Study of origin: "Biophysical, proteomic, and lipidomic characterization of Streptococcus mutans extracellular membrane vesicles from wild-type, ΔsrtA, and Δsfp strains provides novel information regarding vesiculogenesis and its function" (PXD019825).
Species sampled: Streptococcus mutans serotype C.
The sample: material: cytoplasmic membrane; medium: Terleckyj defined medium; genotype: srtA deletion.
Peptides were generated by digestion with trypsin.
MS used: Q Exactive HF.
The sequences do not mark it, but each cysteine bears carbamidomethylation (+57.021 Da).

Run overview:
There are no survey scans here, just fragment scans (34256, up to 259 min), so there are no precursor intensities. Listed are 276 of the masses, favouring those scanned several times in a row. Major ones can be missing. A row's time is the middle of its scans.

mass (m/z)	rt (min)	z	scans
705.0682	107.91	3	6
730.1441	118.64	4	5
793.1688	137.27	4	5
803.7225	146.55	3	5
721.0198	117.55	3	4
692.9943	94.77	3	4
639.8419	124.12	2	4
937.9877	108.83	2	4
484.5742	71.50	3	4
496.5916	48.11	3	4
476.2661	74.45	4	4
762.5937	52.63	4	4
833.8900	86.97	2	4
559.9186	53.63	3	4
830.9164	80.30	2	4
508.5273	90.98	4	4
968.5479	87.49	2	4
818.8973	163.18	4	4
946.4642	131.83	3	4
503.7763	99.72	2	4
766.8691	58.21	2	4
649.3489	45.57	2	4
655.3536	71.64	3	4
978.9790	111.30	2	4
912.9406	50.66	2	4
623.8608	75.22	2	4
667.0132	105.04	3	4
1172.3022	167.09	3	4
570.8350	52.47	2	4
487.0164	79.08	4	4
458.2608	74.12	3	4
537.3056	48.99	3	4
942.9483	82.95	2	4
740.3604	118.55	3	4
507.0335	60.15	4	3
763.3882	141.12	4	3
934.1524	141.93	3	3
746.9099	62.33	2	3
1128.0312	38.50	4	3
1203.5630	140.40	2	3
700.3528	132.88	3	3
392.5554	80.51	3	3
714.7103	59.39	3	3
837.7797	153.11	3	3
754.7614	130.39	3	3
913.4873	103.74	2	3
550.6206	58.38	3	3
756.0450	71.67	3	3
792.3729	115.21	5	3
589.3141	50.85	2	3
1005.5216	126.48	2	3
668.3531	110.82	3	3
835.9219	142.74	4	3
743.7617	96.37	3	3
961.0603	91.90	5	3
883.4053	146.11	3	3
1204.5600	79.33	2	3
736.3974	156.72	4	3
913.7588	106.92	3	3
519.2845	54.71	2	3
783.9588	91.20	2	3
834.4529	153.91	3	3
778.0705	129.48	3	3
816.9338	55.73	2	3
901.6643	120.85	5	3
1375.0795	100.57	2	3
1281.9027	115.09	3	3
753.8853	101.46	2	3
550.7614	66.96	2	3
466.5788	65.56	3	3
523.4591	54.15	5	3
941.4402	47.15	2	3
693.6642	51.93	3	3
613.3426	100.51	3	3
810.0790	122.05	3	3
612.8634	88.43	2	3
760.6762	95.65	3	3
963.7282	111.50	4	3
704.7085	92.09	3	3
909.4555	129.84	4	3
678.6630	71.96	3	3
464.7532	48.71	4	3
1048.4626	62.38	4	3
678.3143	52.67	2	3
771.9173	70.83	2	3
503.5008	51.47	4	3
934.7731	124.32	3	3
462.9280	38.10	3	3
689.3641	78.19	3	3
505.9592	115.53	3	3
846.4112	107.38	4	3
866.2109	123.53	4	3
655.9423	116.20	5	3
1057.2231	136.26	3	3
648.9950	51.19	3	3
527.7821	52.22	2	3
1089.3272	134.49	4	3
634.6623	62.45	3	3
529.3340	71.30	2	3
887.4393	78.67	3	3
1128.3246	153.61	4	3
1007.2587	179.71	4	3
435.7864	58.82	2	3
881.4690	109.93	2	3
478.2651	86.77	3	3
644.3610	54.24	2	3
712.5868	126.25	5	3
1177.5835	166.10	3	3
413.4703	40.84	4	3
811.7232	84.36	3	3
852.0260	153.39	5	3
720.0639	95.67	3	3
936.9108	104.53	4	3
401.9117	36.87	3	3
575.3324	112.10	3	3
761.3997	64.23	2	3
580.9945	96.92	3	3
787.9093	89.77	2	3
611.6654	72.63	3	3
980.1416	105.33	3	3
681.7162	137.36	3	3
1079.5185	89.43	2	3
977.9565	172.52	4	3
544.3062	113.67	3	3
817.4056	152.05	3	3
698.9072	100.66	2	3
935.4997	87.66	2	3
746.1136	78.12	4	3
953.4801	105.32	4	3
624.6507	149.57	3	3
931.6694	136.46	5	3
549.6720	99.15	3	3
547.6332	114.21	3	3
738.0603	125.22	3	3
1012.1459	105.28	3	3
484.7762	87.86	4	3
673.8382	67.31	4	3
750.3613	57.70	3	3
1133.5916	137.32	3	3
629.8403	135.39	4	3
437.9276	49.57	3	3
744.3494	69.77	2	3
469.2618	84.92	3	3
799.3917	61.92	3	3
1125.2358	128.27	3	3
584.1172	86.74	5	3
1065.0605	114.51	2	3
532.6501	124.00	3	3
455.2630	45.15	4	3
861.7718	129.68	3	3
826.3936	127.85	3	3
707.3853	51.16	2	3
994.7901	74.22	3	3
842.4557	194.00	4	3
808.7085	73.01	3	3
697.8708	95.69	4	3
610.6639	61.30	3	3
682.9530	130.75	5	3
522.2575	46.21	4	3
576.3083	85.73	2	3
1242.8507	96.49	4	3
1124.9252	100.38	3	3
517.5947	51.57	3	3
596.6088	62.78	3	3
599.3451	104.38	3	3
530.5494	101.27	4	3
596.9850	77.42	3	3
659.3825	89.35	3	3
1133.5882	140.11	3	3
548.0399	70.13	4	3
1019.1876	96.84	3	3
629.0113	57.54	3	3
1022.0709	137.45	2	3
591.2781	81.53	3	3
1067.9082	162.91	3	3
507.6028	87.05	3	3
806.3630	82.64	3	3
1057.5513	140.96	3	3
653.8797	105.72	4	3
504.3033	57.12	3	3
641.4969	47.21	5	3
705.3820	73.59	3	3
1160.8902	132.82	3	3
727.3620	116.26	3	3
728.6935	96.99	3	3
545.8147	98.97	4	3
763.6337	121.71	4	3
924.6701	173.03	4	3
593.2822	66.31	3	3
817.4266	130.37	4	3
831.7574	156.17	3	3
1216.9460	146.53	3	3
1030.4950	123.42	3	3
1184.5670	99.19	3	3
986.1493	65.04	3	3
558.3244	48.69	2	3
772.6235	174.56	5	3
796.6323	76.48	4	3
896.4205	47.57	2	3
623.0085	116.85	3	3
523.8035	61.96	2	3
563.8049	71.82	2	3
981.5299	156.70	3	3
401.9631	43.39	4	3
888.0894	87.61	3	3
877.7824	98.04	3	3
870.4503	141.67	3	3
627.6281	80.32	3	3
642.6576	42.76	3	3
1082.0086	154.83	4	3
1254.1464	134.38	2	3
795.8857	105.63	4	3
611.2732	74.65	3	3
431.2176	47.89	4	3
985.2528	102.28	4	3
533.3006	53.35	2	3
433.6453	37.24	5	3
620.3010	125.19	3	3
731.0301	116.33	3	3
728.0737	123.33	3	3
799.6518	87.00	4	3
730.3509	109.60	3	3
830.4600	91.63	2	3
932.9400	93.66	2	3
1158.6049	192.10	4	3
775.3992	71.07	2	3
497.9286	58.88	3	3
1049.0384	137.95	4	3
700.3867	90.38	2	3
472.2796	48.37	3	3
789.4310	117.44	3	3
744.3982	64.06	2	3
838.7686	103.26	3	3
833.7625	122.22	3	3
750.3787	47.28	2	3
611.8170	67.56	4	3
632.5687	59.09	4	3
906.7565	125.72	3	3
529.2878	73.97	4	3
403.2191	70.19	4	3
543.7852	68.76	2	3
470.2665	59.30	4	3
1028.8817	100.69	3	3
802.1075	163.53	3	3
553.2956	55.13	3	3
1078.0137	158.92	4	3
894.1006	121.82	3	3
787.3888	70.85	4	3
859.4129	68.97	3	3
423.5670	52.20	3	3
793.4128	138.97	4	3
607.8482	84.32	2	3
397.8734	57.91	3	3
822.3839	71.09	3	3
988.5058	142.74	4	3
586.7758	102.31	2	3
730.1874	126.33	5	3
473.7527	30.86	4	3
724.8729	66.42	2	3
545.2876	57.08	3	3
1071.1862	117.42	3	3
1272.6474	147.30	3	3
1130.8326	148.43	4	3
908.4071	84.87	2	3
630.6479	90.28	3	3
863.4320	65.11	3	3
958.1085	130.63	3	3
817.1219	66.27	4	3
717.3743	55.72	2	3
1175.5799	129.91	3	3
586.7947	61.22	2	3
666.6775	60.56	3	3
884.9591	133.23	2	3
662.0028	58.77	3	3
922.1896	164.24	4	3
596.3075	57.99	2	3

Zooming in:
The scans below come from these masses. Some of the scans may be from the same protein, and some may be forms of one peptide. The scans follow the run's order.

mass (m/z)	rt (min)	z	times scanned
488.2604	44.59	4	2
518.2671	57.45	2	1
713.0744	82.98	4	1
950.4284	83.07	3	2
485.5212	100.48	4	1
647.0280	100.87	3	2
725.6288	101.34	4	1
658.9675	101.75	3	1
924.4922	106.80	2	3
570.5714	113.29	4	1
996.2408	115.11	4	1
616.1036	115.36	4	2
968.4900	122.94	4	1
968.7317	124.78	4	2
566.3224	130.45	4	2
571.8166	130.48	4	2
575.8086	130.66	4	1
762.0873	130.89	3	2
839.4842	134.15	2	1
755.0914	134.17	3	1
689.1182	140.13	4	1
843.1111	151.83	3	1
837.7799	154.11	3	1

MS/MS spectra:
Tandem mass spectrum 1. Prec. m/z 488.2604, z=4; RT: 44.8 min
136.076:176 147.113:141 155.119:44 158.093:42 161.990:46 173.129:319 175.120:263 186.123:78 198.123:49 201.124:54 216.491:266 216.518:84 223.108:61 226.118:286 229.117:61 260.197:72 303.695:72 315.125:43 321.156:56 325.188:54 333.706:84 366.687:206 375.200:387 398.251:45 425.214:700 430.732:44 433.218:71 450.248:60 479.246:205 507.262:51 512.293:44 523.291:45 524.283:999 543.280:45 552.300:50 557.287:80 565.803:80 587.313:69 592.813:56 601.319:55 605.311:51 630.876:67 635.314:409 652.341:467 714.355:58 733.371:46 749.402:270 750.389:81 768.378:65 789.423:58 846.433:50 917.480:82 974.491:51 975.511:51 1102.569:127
Match: REFKVEANVGAPQVSYR
Confidence: confident, 99%
Protein: Elongation factor G (fusA, Q8DVV4)
Peaks accounted for: 136.08 -> immonium Y, 158.09 -> y1-NH3, 175.12 -> y1, 198.12 -> int(PQ-CO), 201.12 -> int(VE-CO), 226.12 -> int(PQ), 229.12 -> int(VE), 321.16 -> y2-NH3, 325.19 -> int(PQV), 366.69 -> y6-NH3 2+, 375.20 -> y6 2+, 425.21 -> y3, 430.73 -> b7 2+, 433.22 -> b3, 479.25 -> b8-NH3 2+, 524.28 -> y4, 557.29 -> b10-NH3 2+, 565.80 -> b10 2+, 601.32 -> b11 2+, 635.31 -> y5-NH3, 652.34 -> y5, 789.42 -> b6, 975.51 -> prec 2+

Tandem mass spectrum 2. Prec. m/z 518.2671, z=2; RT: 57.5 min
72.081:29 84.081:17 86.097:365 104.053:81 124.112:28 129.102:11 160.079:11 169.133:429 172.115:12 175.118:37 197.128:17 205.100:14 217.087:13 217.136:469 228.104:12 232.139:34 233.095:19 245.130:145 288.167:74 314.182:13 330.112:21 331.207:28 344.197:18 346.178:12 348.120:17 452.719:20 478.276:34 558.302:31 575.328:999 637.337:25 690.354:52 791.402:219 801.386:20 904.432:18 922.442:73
Match: IMTDPFVGR
Confidence: confident, 99%
Protein: Elongation factor G (fusA, Q8DVV4)
Peaks accounted for: 72.08 -> immonium V, 86.10 -> immonium L/I, 104.05 -> immonium M, 175.12 -> y1, 205.10 -> int(MT-CO), 217.14 -> a2, 232.14 -> y2, 233.10 -> int(MT), 245.13 -> b2, 288.17 -> y5 2+, 314.18 -> y3-NH3, 330.11 -> int(MTD-H2O), 331.21 -> y3, 344.20 -> int(PFV), 346.18 -> b3, 348.12 -> int(MTD), 452.72 -> y8-H2O 2+, 478.28 -> y4, 558.30 -> y5-NH3, 575.33 -> y5, 690.35 -> y6, 791.40 -> y7, 904.43 -> y8-H2O, 922.44 -> y8

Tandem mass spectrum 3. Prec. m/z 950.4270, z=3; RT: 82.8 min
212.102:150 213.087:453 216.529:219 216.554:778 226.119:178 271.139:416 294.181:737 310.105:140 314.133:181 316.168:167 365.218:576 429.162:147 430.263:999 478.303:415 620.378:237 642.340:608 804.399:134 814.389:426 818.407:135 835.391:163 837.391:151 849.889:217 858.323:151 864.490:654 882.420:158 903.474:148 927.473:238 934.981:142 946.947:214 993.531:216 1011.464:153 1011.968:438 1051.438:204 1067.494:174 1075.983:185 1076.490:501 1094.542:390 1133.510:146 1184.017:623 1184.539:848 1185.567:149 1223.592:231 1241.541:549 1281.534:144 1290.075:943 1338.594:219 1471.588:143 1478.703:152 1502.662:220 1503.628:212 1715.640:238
Match: GVNPDTDEEEERPASDDEPFAALAFK
Confidence: confident, 99%
Protein: Elongation factor G (fusA, Q8DVV4)
Peaks accounted for: 212.10 -> int(NP), 213.09 -> int(PD), 271.14 -> b3, 294.18 -> y2, 314.13 -> int(PDT), 365.22 -> y3, 429.16 -> int(PDTD), 478.30 -> y4, 620.38 -> y6, 864.49 -> y8, 882.42 -> y16 2+, 946.95 -> y17 2+, 993.53 -> y9, 1011.46 -> y18 2+, 1067.49 -> y19-NH3 2+, 1075.98 -> y19 2+, 1133.51 -> y20 2+, 1184.02 -> y21 2+, 1223.59 -> y11, 1241.54 -> y22 2+, 1281.53 -> y23-NH3 2+, 1290.08 -> y23 2+, 1338.59 -> y24-NH3 2+, 1478.70 -> y14

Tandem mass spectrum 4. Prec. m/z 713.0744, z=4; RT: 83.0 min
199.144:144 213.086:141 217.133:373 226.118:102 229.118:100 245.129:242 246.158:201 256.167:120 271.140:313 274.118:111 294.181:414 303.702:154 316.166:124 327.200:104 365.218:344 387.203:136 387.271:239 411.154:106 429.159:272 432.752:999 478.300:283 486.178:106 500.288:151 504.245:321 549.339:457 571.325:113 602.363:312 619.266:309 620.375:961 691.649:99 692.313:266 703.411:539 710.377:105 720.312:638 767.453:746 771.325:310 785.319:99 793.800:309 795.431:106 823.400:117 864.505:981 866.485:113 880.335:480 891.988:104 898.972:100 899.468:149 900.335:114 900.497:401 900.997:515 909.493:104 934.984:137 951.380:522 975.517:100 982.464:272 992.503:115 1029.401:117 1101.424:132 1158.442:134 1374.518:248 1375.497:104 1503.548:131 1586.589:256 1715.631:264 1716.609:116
Same neutral mass as scan 3, in a different charge state and at about the same time. Recurring here: scan 3's b3, y2, y3, y4, y6 and y8.
Match: GVNPDTDEEEERPASDDEPFAALAFK
Confidence: probable, 90%
Protein: Elongation factor G (fusA, Q8DVV4)
Peaks accounted for: 256.17 -> int(AAL), 271.14 -> b3, 294.18 -> y2, 316.17 -> int(PFA), 327.20 -> int(AALA), 365.22 -> y3, 387.20 -> int(PFAA), 429.16 -> int(PDTD), 432.75 -> y8 2+, 478.30 -> y4, 500.29 -> int(PFAAL), 549.34 -> y5, 571.33 -> int(PFAALA), 620.38 -> y6, 864.51 -> y8

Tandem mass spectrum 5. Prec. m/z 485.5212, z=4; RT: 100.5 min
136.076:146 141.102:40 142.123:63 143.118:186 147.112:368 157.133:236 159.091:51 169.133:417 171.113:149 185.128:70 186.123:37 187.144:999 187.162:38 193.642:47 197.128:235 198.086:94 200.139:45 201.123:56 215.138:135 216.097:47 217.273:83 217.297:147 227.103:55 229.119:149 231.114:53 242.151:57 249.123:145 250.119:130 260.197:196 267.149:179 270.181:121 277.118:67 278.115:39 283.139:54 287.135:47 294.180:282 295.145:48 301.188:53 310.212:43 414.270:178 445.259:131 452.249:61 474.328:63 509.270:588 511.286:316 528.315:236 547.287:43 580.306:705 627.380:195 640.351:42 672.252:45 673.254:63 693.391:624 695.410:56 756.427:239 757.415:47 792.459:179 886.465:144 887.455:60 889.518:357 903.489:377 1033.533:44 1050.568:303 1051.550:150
Match: KATINVEFFPVLAGSAFK
Confidence: confident, 99%
Protein: Elongation factor G (fusA, Q8DVV4)
Peaks accounted for: 147.11 -> y1, 157.13 -> int(LA-CO), 169.13 -> int(PV-CO), 185.13 -> int(LA), 187.14 -> int(TI-CO), 197.13 -> int(PV), 198.09 -> int(AGS-H2O), 200.14 -> b2, 201.12 -> int(VE-CO), 215.14 -> int(TI), 216.10 -> int(AGS), 229.12 -> int(VE), 242.15 -> int(LAG), 249.12 -> int(EF-CO), 267.15 -> int(FF-CO), 277.12 -> int(EF), 287.14 -> int(AGSA), 294.18 -> y2, 295.15 -> int(FF), 301.19 -> b3, 310.21 -> int(PVL), 414.27 -> b4, 445.26 -> y9 2+, 452.25 -> y4, 509.27 -> y5, 511.29 -> b5-NH3, 528.32 -> b5, 580.31 -> y6, 627.38 -> b6, 693.39 -> y7, 756.43 -> b7, 792.46 -> y8, 886.47 -> b8-NH3, 889.52 -> y9, 903.49 -> b8, 1033.53 -> b9-NH3, 1050.57 -> b9

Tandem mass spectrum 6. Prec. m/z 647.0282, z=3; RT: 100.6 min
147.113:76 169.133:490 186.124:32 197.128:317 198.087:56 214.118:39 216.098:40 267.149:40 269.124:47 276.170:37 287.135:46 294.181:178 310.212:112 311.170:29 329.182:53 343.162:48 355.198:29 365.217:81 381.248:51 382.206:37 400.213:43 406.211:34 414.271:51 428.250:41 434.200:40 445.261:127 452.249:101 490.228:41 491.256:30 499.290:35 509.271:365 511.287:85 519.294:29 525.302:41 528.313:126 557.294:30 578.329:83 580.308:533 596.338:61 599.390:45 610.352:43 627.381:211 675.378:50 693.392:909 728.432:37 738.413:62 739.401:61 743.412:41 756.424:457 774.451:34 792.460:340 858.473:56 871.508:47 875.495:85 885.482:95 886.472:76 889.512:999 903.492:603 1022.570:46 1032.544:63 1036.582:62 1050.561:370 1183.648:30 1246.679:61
The same neutral mass as scan 5, at another charge and at about the same time. The peaks in common include scan 5's y2, y4, y5, y6, y7, y8, y9 and y9 2+.
Match: KATINVEFFPVLAGSAFK
Confidence: confident, 99%
Protein: Elongation factor G (fusA, Q8DVV4)
Peaks accounted for: 147.11 -> y1, 169.13 -> int(PV-CO), 186.12 -> int(NV-CO), 197.13 -> int(PV), 198.09 -> int(AGS-H2O), 214.12 -> int(NV), 216.10 -> int(AGS), 276.17 -> y2-H2O, 287.14 -> int(AGSA), 294.18 -> y2, 310.21 -> int(PVL), 311.17 -> int(TIN-H2O), 329.18 -> int(TIN), 343.16 -> int(NVE), 365.22 -> y3, 381.25 -> int(PVLA), 414.27 -> b4, 428.25 -> int(TINV), 445.26 -> y9 2+, 452.25 -> y4, 490.23 -> int(NVEF), 491.26 -> y5-H2O, 509.27 -> y5, 511.29 -> b5-NH3, 525.30 -> int(PVLAGS), 528.31 -> b5, 580.31 -> y6, 599.39 -> a6, 610.35 -> b6-NH3, 627.38 -> b6, 675.38 -> y7-H2O, 693.39 -> y7, 728.43 -> a7, 738.41 -> b7-H2O, 739.40 -> b7-NH3, 756.42 -> b7, 774.45 -> y8-H2O, 792.46 -> y8, 871.51 -> y9-H2O, 875.50 -> a8, 885.48 -> b8-H2O, 886.47 -> b8-NH3, 889.51 -> y9, 903.49 -> b8, 1022.57 -> a9, 1032.54 -> b9-H2O, 1036.58 -> y10, 1050.56 -> b9, 1183.65 -> y11, 1246.68 -> b11

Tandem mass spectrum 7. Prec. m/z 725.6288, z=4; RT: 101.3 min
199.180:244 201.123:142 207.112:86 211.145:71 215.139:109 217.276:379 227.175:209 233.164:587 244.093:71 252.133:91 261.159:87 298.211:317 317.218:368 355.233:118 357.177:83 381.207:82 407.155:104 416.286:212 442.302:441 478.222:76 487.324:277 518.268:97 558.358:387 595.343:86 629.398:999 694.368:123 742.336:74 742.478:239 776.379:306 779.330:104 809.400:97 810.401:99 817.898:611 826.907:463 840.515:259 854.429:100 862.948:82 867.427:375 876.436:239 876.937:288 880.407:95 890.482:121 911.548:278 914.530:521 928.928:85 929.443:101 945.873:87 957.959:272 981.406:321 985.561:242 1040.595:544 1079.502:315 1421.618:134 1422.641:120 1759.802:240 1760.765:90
Match: ILQMHAN[+0.9840]SRQEIETVYAGDIAAAVGLK
Confidence: probable, 85%
Alternative assignments: ILQMHANSRQ[+0.9840]EIETVYAGDIAAAVGLK, unlikely, 10%
Protein: Elongation factor G (fusA, Q8DVV4)
Fragments explained for the first candidate: 199.18 -> a2, 201.12 -> int(TV), 227.18 -> b2, 244.09 -> int(AGD), 317.22 -> y3, 355.23 -> b3, 357.18 -> int(AGDI), 407.16 -> int(YAGD), 416.29 -> y4, 487.32 -> y5, 558.36 -> y6, 629.40 -> y7, 694.37 -> b6, 742.48 -> y8, 776.38 -> b13 2+, 809.40 -> b7, 810.40 -> b7 M+1, 817.90 -> b14-H2O 2+, 826.91 -> b14 2+, 867.43 -> b15-H2O 2+, 876.44 -> b15 2+, 876.94 -> b15 2+ M+1, 914.53 -> y10, 957.96 -> b16 2+, 985.56 -> y11, 1079.50 -> b19 2+

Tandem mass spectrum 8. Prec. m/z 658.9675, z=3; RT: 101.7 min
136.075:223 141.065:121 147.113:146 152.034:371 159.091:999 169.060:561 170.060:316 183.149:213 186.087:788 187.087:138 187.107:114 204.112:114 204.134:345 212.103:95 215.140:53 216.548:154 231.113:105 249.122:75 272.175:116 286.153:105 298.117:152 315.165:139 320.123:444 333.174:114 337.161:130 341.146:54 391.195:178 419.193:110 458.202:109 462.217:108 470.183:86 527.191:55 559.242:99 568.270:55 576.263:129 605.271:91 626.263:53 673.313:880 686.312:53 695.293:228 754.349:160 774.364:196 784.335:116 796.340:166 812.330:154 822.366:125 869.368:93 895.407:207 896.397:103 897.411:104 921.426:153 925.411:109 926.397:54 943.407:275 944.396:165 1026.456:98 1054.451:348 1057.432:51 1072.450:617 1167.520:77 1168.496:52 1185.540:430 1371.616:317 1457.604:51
Match: GQFGDVWIEFTPNEEGK + a sodium ion in place of a proton (+21.982 Da) (site open)
Confidence: probable, 90%
Protein: Elongation factor G (fusA, Q8DVV4)
Peaks accounted for: 147.11 -> y1, 159.09 -> immonium W, 169.06 -> b2-NH3, 186.09 -> b2, 187.11 -> y2-NH3, 204.13 -> y2, 212.10 -> int(PN), 231.11 -> int(FT-H2O), 249.12 -> int(FT), 286.15 -> int(VW), 315.17 -> y3-H2O, 320.12 -> int(FGD), 333.17 -> y3, 337.16 -> y6 2+, 341.15 -> int(PNE), 419.19 -> int(FGDV), 458.20 -> int(GDVW), 462.22 -> y4, 559.24 -> y5-NH3, 576.26 -> y5, 673.31 -> y6, 686.31 -> y11 2+, 774.36 -> y7, 895.41 -> y15 2+, 921.43 -> y8, 1054.45 -> b9, 1072.45 -> y9, 1167.52 -> y10-H2O, 1168.50 -> y10-NH3, 1185.54 -> y10, 1371.62 -> y11

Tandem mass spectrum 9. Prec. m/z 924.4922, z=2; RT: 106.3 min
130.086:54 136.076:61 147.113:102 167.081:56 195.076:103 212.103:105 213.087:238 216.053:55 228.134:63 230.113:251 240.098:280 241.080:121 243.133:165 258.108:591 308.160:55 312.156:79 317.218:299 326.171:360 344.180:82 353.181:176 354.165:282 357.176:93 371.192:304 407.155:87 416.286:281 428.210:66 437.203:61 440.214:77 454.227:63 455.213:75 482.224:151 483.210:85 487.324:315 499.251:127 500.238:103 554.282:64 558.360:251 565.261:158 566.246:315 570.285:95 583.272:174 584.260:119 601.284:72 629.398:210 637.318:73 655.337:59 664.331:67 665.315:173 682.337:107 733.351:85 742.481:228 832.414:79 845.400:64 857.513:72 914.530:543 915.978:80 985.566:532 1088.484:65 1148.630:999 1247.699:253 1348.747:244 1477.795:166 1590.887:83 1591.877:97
Compared with scan 7, this peptide measures about 1051.52 Da lighter. The peaks in common include that scan's y3, y4, y5, y6, y7, y8, y10 and y11.
Match: QEIETVYAGDIAAAVGLK
Confidence: confident, 99%
Protein: Elongation factor G (fusA, Q8DVV4)
Peaks accounted for: 130.09 -> y1-NH3, 136.08 -> immonium Y, 147.11 -> y1, 228.13 -> int(AVG), 230.11 -> a2, 240.10 -> b2-H2O, 241.08 -> b2-NH3, 243.13 -> int(EI), 258.11 -> b2, 317.22 -> y3, 326.17 -> int(IET-H2O), 344.18 -> int(IET), 353.18 -> b3-H2O, 354.17 -> b3-NH3, 357.18 -> int(AGDI), 371.19 -> b3, 407.16 -> int(YAGD), 416.29 -> y4, 482.22 -> b4-H2O, 483.21 -> b4-NH3, 487.32 -> y5, 500.24 -> b4, 558.36 -> y6, 583.27 -> b5-H2O, 584.26 -> b5-NH3, 601.28 -> b5, 629.40 -> y7, 682.34 -> b6-H2O, 742.48 -> y8, 845.40 -> b7-H2O, 857.51 -> y9, 914.53 -> y10, 915.98 -> prec-NH3 2+, 985.57 -> y11, 1088.48 -> b10-H2O, 1148.63 -> y12, 1247.70 -> y13, 1348.75 -> y14, 1477.80 -> y15

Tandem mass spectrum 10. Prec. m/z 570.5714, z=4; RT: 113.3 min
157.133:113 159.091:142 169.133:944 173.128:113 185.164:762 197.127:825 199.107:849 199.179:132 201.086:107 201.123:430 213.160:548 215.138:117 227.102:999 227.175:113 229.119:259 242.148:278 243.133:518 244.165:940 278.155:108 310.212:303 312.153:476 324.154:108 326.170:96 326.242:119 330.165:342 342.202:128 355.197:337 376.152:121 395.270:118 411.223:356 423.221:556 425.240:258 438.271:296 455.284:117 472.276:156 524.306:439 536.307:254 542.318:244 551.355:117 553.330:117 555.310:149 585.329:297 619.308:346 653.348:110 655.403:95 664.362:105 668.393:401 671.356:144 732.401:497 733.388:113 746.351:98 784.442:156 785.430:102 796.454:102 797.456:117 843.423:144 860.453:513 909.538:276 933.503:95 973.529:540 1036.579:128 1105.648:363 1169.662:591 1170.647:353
Match: VILESIEVPEPVIQLM[+15.9949]VEPK selected as M+1
Confidence: confident, 99%
Protein: Elongation factor G (fusA, Q8DVV4)
Peaks accounted for: 185.16 -> a2, 213.16 -> b2, 244.17 -> y2, 310.21 -> int(PVI), 312.15 -> int(LES-H2O), 324.15 -> int(PEP), 326.17 -> int(EVP), 326.24 -> b3, 330.17 -> int(LES), 342.20 -> int(IEV), 355.20 -> y3-H2O, 376.15 -> int(M[+15.9949]VE), 423.22 -> int(VPEP), 438.27 -> int(PVIQ), 455.28 -> b4, 472.28 -> y4, 524.31 -> b5-H2O, 536.31 -> int(PEPVI), 542.32 -> b5, 551.36 -> int(PVIQL), 553.33 -> y10-CH4SO 2+, 555.31 -> y5-CH4SO, 585.33 -> y10 2+, 619.31 -> y5, 655.40 -> b6, 664.36 -> int(PEPVIQ), 668.39 -> y6-CH4SO, 732.40 -> y6, 784.44 -> b7, 796.45 -> y7-CH4SO, 797.46 -> y7-CH4SO M+1, 843.42 -> y7-NH3, 860.45 -> y7, 909.54 -> y8-CH4SO, 973.53 -> y8, 1169.66 -> y10

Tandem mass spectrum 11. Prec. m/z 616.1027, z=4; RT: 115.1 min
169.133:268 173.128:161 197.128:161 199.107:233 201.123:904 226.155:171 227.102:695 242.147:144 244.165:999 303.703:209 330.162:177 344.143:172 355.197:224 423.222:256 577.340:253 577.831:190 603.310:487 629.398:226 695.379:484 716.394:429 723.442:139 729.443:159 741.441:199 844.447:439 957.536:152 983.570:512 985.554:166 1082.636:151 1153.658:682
Match: AKVILESIEVPEPVIQLMVEPK
Confidence: probable, 90%
Protein: Elongation factor G (fusA, Q8DVV4)
Peaks accounted for: 169.13 -> int(VP-CO), 173.13 -> int(SI-CO), 197.13 -> int(VP), 199.11 -> int(PE-CO), 201.12 -> int(SI), 226.16 -> y2-H2O, 227.10 -> int(PE), 242.15 -> int(IQ), 244.17 -> y2, 330.16 -> int(LES), 355.20 -> y3-H2O, 423.22 -> int(VPEP), 577.34 -> y10 2+, 603.31 -> y5, 716.39 -> y6, 723.44 -> b7-H2O, 741.44 -> b7, 844.45 -> y7, 957.54 -> y8, 983.57 -> b9, 1082.64 -> b10, 1153.66 -> y10

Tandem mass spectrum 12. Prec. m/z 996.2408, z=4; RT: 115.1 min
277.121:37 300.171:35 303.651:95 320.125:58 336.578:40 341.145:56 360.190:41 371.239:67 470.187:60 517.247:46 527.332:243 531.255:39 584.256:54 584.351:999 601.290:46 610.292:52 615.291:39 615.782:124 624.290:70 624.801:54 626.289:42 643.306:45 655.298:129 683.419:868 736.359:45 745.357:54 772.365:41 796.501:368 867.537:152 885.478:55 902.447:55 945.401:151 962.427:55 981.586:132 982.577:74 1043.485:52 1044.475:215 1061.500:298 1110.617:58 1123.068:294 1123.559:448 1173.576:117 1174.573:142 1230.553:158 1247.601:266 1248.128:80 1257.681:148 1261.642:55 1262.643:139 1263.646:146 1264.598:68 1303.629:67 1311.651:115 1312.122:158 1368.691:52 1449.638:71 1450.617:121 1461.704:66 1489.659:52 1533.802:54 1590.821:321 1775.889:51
Match: QSGGKGQFGDVWIEFTPNEEGKGFEFENAIVGGVVPR
Confidence: confident, 99%
Protein: Elongation factor G (fusA, Q8DVV4)
Peaks accounted for: 300.17 -> int(WI), 320.13 -> int(FGD), 341.15 -> int(PNE), 371.24 -> y3, 470.19 -> int(PNEE), 527.33 -> y5, 531.26 -> b11 2+, 584.35 -> y6, 615.29 -> b12-H2O 2+, 615.78 -> b12-NH3 2+, 624.29 -> b12 2+, 626.29 -> b7-NH3, 643.31 -> b7, 683.42 -> y7, 736.36 -> b14-H2O 2+, 745.36 -> b14 2+, 772.37 -> b8-H2O, 796.50 -> y8, 867.54 -> y9, 945.40 -> b10-NH3, 962.43 -> b10, 981.59 -> y10, 1043.49 -> b11-H2O, 1044.48 -> b11-NH3, 1061.50 -> b11, 1110.62 -> y11, 1123.07 -> y21 2+, 1173.58 -> y22 2+, 1230.55 -> b12-NH3, 1247.60 -> b12, 1257.68 -> y12, 1311.65 -> y24 2+, 1533.80 -> y14, 1590.82 -> y15

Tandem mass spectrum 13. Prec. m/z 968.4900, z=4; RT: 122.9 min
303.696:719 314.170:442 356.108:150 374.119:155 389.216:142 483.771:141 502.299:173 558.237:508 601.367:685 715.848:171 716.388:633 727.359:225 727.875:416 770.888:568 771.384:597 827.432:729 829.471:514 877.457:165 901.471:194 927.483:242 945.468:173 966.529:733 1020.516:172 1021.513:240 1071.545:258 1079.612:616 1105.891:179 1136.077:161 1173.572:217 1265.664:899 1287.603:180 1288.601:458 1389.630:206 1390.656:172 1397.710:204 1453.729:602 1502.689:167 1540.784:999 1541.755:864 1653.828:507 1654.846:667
Match: LAEEDPTFRVETNVETGETVISGMGELHLDVLVDR
Confidence: probable, 90%
Protein: Elongation factor G (fusA, Q8DVV4)
Peaks accounted for: 314.17 -> b3, 356.11 -> int(EED-H2O), 374.12 -> int(EED), 389.22 -> y3, 483.77 -> y8 2+, 502.30 -> y4, 558.24 -> b5, 601.37 -> y5, 716.39 -> y6, 727.36 -> y13 2+, 770.89 -> y14 2+, 771.38 -> y14 2+ M+1, 827.43 -> y15 2+, 829.47 -> y7, 927.48 -> y17 2+, 966.53 -> y8, 1020.52 -> y19 2+, 1079.61 -> y9, 1265.66 -> y11, 1287.60 -> b11, 1397.71 -> y26-H2O 2+, 1453.73 -> y13, 1502.69 -> b13, 1540.78 -> y14, 1653.83 -> y15

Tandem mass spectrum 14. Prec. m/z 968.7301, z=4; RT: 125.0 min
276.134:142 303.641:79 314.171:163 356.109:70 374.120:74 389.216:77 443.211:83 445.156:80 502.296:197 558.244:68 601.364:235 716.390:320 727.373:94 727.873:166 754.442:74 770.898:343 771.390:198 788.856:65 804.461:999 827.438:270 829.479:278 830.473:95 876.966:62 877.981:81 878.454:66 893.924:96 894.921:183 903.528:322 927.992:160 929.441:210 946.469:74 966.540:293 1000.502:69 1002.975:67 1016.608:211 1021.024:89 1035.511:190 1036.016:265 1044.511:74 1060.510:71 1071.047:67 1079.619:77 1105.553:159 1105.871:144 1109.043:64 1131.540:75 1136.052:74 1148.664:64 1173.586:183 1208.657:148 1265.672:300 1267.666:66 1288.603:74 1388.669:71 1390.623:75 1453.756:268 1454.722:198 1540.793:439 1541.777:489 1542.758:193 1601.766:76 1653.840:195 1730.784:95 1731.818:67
Match: LAEEDPTFRVETNVETGETVISGMGELHLDVLVDR selected as M+1
Confidence: possible, 45%
Alternative assignments: LAEEDPTFR[+0.9840]VETNVETGETVISGMGELHLDVLVDR, unlikely, 25%; LAEEDPTFRVETN[+0.9840]VETGETVISGMGELHLDVLVDR, unlikely, 15%
Protein: Elongation factor G (fusA, Q8DVV4)
Fragments explained for the first candidate: 314.17 -> b3, 356.11 -> int(EED-H2O), 374.12 -> int(EED), 389.22 -> y3, 443.21 -> b4, 445.16 -> int(AEED), 502.30 -> y4, 558.24 -> b5, 601.36 -> y5, 716.39 -> y6, 727.37 -> y13 2+, 727.87 -> y13 2+ M+1, 770.90 -> y14 2+, 827.44 -> y15 2+, 829.48 -> y7, 876.97 -> y16 2+, 966.54 -> y8, 1071.05 -> y20 2+, 1079.62 -> y9, 1208.66 -> y10, 1265.67 -> y11, 1388.67 -> b12, 1453.76 -> y13, 1540.79 -> y14, 1601.77 -> b14, 1653.84 -> y15

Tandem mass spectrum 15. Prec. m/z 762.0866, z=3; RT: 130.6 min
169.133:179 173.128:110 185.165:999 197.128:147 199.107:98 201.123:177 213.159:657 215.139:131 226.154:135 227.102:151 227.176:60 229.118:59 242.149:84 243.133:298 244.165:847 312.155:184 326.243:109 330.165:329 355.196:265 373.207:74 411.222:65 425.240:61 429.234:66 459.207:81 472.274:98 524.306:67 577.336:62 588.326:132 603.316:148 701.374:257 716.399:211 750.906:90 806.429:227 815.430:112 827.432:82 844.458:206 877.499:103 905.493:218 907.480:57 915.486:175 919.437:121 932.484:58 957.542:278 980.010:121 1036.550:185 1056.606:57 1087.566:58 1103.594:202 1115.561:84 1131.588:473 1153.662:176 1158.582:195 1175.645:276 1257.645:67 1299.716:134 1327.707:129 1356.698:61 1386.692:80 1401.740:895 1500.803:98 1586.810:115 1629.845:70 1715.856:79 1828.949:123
Compared with scan 11, this peptide measures about 177.14 Da lighter. Recurring here: that scan's y2, y5, y6, y7, y8, y10 and y10 2+.
Match: VILESIEVPEPVIQLMVEPK plus a sodium ion in place of a proton (+21.982 Da), site not determined
Confidence: probable, 90%
Protein: Elongation factor G (fusA, Q8DVV4)
Peaks accounted for: 169.13 -> int(VP-CO), 173.13 -> int(SI-CO), 185.17 -> a2, 197.13 -> int(VP), 199.11 -> int(EP-CO), 201.12 -> int(SI), 213.16 -> b2, 215.14 -> int(LE-CO), 226.15 -> y2-H2O, 227.10 -> int(EP), 227.18 -> int(IL), 229.12 -> int(EV), 242.15 -> int(IQ), 243.13 -> int(LE), 244.17 -> y2, 312.16 -> int(LES-H2O), 326.24 -> b3, 330.17 -> int(LES), 355.20 -> y3-H2O, 373.21 -> y3, 429.23 -> int(SIEV), 459.21 -> int(ESIE), 472.27 -> y4, 524.31 -> b5-H2O, 577.34 -> y10 2+, 603.32 -> y5, 701.37 -> y12 2+, 716.40 -> y6, 750.91 -> y13 2+, 806.43 -> y14-H2O 2+, 815.43 -> y14 2+, 827.43 -> y7-NH3, 844.46 -> y7, 915.49 -> y16 2+, 957.54 -> y8, 980.01 -> y17 2+, 1036.55 -> y18 2+, 1056.61 -> y9, 1103.59 -> a10, 1131.59 -> b10, 1153.66 -> y10, 1299.72 -> a12, 1327.71 -> b12, 1401.74 -> y12, 1500.80 -> y13, 1629.85 -> y14

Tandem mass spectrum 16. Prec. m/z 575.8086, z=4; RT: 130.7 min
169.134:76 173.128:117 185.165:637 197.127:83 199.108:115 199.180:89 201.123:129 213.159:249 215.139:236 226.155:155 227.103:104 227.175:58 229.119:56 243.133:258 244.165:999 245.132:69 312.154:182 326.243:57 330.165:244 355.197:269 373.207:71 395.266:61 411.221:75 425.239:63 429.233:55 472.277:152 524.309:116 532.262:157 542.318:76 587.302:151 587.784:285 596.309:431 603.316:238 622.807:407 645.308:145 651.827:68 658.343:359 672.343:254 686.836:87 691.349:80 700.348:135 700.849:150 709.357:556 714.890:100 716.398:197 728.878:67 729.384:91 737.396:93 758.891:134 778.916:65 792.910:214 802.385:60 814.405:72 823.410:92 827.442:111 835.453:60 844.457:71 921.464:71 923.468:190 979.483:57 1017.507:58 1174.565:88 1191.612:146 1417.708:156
Match: unidentified

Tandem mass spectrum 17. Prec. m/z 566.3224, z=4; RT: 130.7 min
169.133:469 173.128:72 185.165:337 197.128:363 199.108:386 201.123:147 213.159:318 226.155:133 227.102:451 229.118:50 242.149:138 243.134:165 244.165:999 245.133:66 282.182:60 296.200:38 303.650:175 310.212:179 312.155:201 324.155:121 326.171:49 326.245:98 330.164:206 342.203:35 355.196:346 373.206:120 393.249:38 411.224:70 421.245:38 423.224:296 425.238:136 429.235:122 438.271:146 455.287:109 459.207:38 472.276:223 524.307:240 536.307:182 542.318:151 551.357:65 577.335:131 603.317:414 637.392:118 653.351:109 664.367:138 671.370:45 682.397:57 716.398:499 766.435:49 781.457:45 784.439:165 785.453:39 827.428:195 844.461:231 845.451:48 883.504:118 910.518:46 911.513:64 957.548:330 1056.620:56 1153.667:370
Relative to scan 15, the neutral mass is about 21.98 Da lighter. Shared peaks include that scan's y4, y5, y6, y7, y8, y9, y10 and y10 2+.
Match: VILESIEVPEPVIQLMVEPK
Confidence: confident, 99%
Protein: Elongation factor G (fusA, Q8DVV4)
Peaks accounted for: 169.13 -> int(VP-CO), 173.13 -> int(SI-CO), 185.17 -> a2, 197.13 -> int(VP), 199.11 -> int(PE-CO), 201.12 -> int(SI), 213.16 -> b2, 226.16 -> y2-H2O, 227.10 -> int(PE), 229.12 -> int(EV), 242.15 -> int(IQ), 243.13 -> int(LE), 244.17 -> y2, 245.13 -> int(LM), 310.21 -> int(PVI), 312.16 -> int(LES-H2O), 324.16 -> int(PEP), 326.17 -> int(EVP), 326.25 -> b3, 330.16 -> int(LES), 342.20 -> int(IEV), 355.20 -> y3-H2O, 373.21 -> y3, 423.22 -> int(VPEP), 429.24 -> int(SIEV), 438.27 -> int(PVIQ), 455.29 -> b4, 459.21 -> int(ESIE), 472.28 -> y4, 524.31 -> b5-H2O, 536.31 -> int(PEPVI), 542.32 -> b5, 551.36 -> int(PVIQL), 577.34 -> y10 2+, 603.32 -> y5, 637.39 -> b6-H2O, 664.37 -> int(PEPVIQ), 682.40 -> int(PVIQLM), 716.40 -> y6, 766.44 -> b7-H2O, 784.44 -> b7, 827.43 -> y7-NH3, 844.46 -> y7, 883.50 -> b8, 957.55 -> y8, 1056.62 -> y9, 1153.67 -> y10

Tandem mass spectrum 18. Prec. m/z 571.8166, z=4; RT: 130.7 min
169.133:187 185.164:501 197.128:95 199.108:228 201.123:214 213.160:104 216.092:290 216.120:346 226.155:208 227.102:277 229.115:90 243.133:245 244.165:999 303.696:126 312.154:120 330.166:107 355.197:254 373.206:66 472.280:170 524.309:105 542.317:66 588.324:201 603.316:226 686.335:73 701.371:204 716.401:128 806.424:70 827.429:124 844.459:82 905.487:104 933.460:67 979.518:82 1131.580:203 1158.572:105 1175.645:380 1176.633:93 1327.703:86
The same neutral mass as scan 15, in a different charge state and at about the same time. A modification may sit on another residue here, which would move the fragments between the two sites. Shared peaks include scan 15's b10, b12, y2, y3, y4, y5, y6 and y7.
Match: VILESIEVPEPVIQLMVEPK and a sodium ion in place of a proton (+21.982 Da), position not fixed by the fragments
Confidence: probable, 90%
Protein: Elongation factor G (fusA, Q8DVV4)
Peaks accounted for: 169.13 -> int(VP-CO), 185.16 -> a2, 197.13 -> int(VP), 199.11 -> int(PE-CO), 201.12 -> int(SI), 213.16 -> b2, 226.16 -> y2-H2O, 227.10 -> int(PE), 229.12 -> int(VE), 243.13 -> int(LE), 244.17 -> y2, 312.15 -> int(LES-H2O), 330.17 -> int(LES), 355.20 -> y3-H2O, 373.21 -> y3, 472.28 -> y4, 524.31 -> b5-H2O, 542.32 -> b5, 603.32 -> y5, 716.40 -> y6, 806.42 -> b7, 827.43 -> y7-NH3, 844.46 -> y7, 905.49 -> b8, 1131.58 -> b10, 1327.70 -> b12

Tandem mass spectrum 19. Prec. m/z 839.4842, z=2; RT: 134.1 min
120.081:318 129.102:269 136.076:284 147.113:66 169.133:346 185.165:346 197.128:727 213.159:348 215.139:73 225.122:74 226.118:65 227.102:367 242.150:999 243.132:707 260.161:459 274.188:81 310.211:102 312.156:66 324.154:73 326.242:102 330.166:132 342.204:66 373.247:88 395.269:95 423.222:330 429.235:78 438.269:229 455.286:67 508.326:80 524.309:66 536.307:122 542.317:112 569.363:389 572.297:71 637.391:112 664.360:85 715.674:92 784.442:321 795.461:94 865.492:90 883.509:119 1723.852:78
Relative to scan 17, this peptide measures about 584.31 Da lighter. Recurring here: that scan's b2, b3, b4, b5, b7 and b8. Shifted by that mass: that scan's y7 to 260.16 (y2 here), y8 to 373.25 (y3 here), y10 to 569.36 (y5 here).
Match: VILESIEVPEPVIQL
Confidence: confident, 99%
Protein: Elongation factor G (fusA, Q8DVV4)
Peaks accounted for: 185.17 -> a2, 213.16 -> b2, 242.15 -> y2-H2O, 243.13 -> y2-NH3, 260.16 -> y2, 310.21 -> int(PVI), 312.16 -> int(LES-H2O), 324.15 -> int(PEP), 326.24 -> b3, 330.17 -> int(LES), 342.20 -> int(IEV), 373.25 -> y3, 423.22 -> int(VPEP), 429.24 -> int(SIEV), 438.27 -> int(PVIQ), 455.29 -> b4, 524.31 -> b5-H2O, 536.31 -> int(PEPVI), 542.32 -> b5, 569.36 -> y5, 637.39 -> b6-H2O, 664.36 -> int(PEPVIQ), 784.44 -> b7, 795.46 -> y7, 865.49 -> b8-H2O, 883.51 -> b8

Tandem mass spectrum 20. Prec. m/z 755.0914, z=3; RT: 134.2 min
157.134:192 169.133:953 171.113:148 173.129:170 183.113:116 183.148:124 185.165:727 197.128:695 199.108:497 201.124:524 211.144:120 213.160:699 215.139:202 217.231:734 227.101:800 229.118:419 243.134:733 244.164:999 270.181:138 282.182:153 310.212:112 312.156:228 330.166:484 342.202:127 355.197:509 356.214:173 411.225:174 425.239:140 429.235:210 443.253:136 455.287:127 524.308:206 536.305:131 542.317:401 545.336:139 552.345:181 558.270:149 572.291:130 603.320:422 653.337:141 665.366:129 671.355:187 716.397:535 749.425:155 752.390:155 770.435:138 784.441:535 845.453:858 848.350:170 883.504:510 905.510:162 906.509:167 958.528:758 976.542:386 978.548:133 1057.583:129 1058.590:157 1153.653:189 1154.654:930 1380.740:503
Compared with scan 17, the neutral mass is about 0.99 Da heavier. Shared peaks include scan 17's b2, b4, b5, b7, b8, y2, y5 and y6. Moved by the same mass: that scan's y7 to 845.45, y8 to 958.53, y10 to 1154.65.
Match: VILESIEVPEPVIQ[+0.9840]LMVEPK
Confidence: confident, 98%
Protein: Elongation factor G (fusA, Q8DVV4)
Peaks accounted for: 169.13 -> int(VP-CO), 173.13 -> int(SI-CO), 183.11 -> int(SI-H2O), 185.17 -> a2, 197.13 -> int(VP), 199.11 -> int(PE-CO), 201.12 -> int(SI), 213.16 -> b2, 215.14 -> int(LE-CO), 227.10 -> int(PE), 229.12 -> int(EV), 243.13 -> int(LE), 244.16 -> y2, 310.21 -> int(PVI), 312.16 -> int(LES-H2O), 330.17 -> int(LES), 342.20 -> int(IEV), 355.20 -> y3-H2O, 429.24 -> int(SIEV), 455.29 -> b4, 524.31 -> b5-H2O, 536.31 -> int(PEPVI), 542.32 -> b5, 603.32 -> y5, 716.40 -> y6, 749.43 -> prec-NH3 3+, 784.44 -> b7, 845.45 -> y7, 883.50 -> b8, 958.53 -> y8, 1057.58 -> y9, 1058.59 -> y9 M+1, 1154.65 -> y10, 1380.74 -> y12

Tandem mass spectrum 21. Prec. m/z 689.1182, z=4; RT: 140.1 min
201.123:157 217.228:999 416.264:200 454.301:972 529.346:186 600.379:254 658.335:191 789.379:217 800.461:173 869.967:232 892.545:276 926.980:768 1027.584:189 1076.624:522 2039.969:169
Match: NKGVQMMLDAVVDYLPSPLDIPPIK
Confidence: possible, 60%
Protein: Elongation factor G (fusA, Q8DVV4), if the peptide is right
Peaks accounted for: 454.30 -> y4, 658.34 -> b6, 789.38 -> b7, 892.55 -> y8, 1076.62 -> y10

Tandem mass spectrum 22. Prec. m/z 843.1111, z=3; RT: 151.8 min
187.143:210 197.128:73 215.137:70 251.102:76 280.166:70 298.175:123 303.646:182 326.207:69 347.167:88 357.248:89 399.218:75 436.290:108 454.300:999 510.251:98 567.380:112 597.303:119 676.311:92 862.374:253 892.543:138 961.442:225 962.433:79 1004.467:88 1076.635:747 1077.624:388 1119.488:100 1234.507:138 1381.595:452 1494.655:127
Match: GVQM[+15.9949]MLDAVVDYLPSPLDIPPIK
Confidence: possible, 50%
Alternative assignments: GVQMM[+15.9949]LDAVVDYLPSPLDIPPIK, unlikely, 35%
Protein: Elongation factor G (fusA, Q8DVV4)
Fragments explained for the first candidate: 280.17 -> int(LPS-H2O), 298.18 -> int(LPS), 357.25 -> y3, 436.29 -> y4-H2O, 454.30 -> y4, 510.25 -> int(PSPLD), 567.38 -> y5, 676.31 -> b6, 862.37 -> b8, 892.54 -> y8, 961.44 -> b9, 1076.64 -> y10
Looks chimeric with: LTTLDYAEQIFDDFMELHGDR (3+, m/z 843.72): 215.14 -> b2, 347.17 -> y3, 597.30 -> y5, 1119.49 -> y9, 1234.51 -> y10, 1494.66 -> y12

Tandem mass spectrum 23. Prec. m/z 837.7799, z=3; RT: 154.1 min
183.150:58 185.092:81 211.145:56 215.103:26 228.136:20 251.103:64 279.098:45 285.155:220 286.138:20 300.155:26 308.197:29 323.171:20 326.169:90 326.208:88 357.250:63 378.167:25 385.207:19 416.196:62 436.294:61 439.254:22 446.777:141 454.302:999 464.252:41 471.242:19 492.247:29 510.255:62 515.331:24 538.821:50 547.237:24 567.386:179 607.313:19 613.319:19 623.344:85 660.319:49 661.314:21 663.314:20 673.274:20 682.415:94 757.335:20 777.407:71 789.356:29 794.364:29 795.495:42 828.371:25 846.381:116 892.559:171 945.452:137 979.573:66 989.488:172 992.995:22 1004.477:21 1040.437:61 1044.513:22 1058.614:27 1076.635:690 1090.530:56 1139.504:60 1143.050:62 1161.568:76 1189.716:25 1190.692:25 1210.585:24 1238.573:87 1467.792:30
Match: GVQMMLDAVVDYLPSPLDIPPIK
Confidence: confident, 99%
Protein: Elongation factor G (fusA, Q8DVV4)
Peaks accounted for: 183.15 -> int(LP-CO), 185.09 -> int(PS), 211.15 -> int(LP), 215.10 -> int(VD), 228.14 -> int(VQ), 251.10 -> int(DY-CO), 279.10 -> int(DY), 285.16 -> b3, 286.14 -> int(DAV), 300.16 -> int(LDA), 308.20 -> int(IPP), 326.17 -> int(PLD), 357.25 -> y3, 378.17 -> int(VDY), 385.21 -> int(DAVV), 416.20 -> b4, 436.29 -> y4-H2O, 439.25 -> int(PLDI), 446.78 -> y8 2+, 454.30 -> y4, 510.26 -> int(PSPLD), 538.82 -> y10 2+, 547.24 -> b5, 567.39 -> y5, 660.32 -> b6, 682.42 -> y6, 757.34 -> b7-H2O, 795.50 -> y7, 828.37 -> b8-H2O, 846.38 -> b8, 945.45 -> b9, 979.57 -> y9, 1044.51 -> b10, 1058.61 -> y10-H2O, 1076.64 -> y10, 1189.72 -> y11

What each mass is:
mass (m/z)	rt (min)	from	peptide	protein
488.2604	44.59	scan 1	REFKVEANVGAPQVSYR	fusA
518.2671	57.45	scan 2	IMTDPFVGR	fusA
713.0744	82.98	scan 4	GVNPDTDEEEERPASDDEPFAALAFK	fusA
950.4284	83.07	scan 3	GVNPDTDEEEERPASDDEPFAALAFK	fusA
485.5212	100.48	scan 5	KATINVEFFPVLAGSAFK	fusA
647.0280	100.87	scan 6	KATINVEFFPVLAGSAFK	fusA
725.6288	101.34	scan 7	ILQMHAN[+0.9840]SRQEIETVYAGDIAAAVGLK (site uncertain)	fusA
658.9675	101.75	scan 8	GQFGDVWIEFTPNEEGK + a sodium ion in place of a proton (+21.982 Da) (site open)	fusA
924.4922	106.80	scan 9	QEIETVYAGDIAAAVGLK	fusA
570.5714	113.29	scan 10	VILESIEVPEPVIQLM[+15.9949]VEPK selected as M+1	fusA
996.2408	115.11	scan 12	QSGGKGQFGDVWIEFTPNEEGKGFEFENAIVGGVVPR	fusA
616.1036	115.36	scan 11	AKVILESIEVPEPVIQLMVEPK	fusA
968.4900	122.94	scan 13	LAEEDPTFRVETNVETGETVISGMGELHLDVLVDR	fusA
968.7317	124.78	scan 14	LAEEDPTFRVETNVETGETVISGMGELHLDVLVDR selected as M+1 (modification uncertain)	fusA
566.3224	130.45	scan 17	VILESIEVPEPVIQLMVEPK	fusA
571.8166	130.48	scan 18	VILESIEVPEPVIQLMVEPK and a sodium ion in place of a proton (+21.982 Da), position not fixed by the fragments	fusA
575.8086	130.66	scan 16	unknown	-
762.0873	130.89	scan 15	VILESIEVPEPVIQLMVEPK with a sodium ion in place of a proton (+21.982 Da) (unlocalised)	fusA
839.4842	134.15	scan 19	VILESIEVPEPVIQL	fusA
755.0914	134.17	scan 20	VILESIEVPEPVIQ[+0.9840]LMVEPK	fusA
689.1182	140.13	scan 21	NKGVQMMLDAVVDYLPSPLDIPPIK (uncertain)	fusA, if the peptide is right
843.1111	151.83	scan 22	GVQM[+15.9949]MLDAVVDYLPSPLDIPPIK (site uncertain)	fusA
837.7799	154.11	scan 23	GVQMMLDAVVDYLPSPLDIPPIK	fusA

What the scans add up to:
- Scans 1, 2, 3, 4, 5, 6, 7, 8, 9, 10, 11, 12, 13, 14, 15, 17, 18, 19, 20, 22 and 23: 13 peptides of Elongation factor G (fusA, Q8DVV4). These scans cover residues 246-263, 266-323, 354-380, 393-414, 429-463, 466-482 and 498-534 of its 693 residues. Scan 21 may belong here too.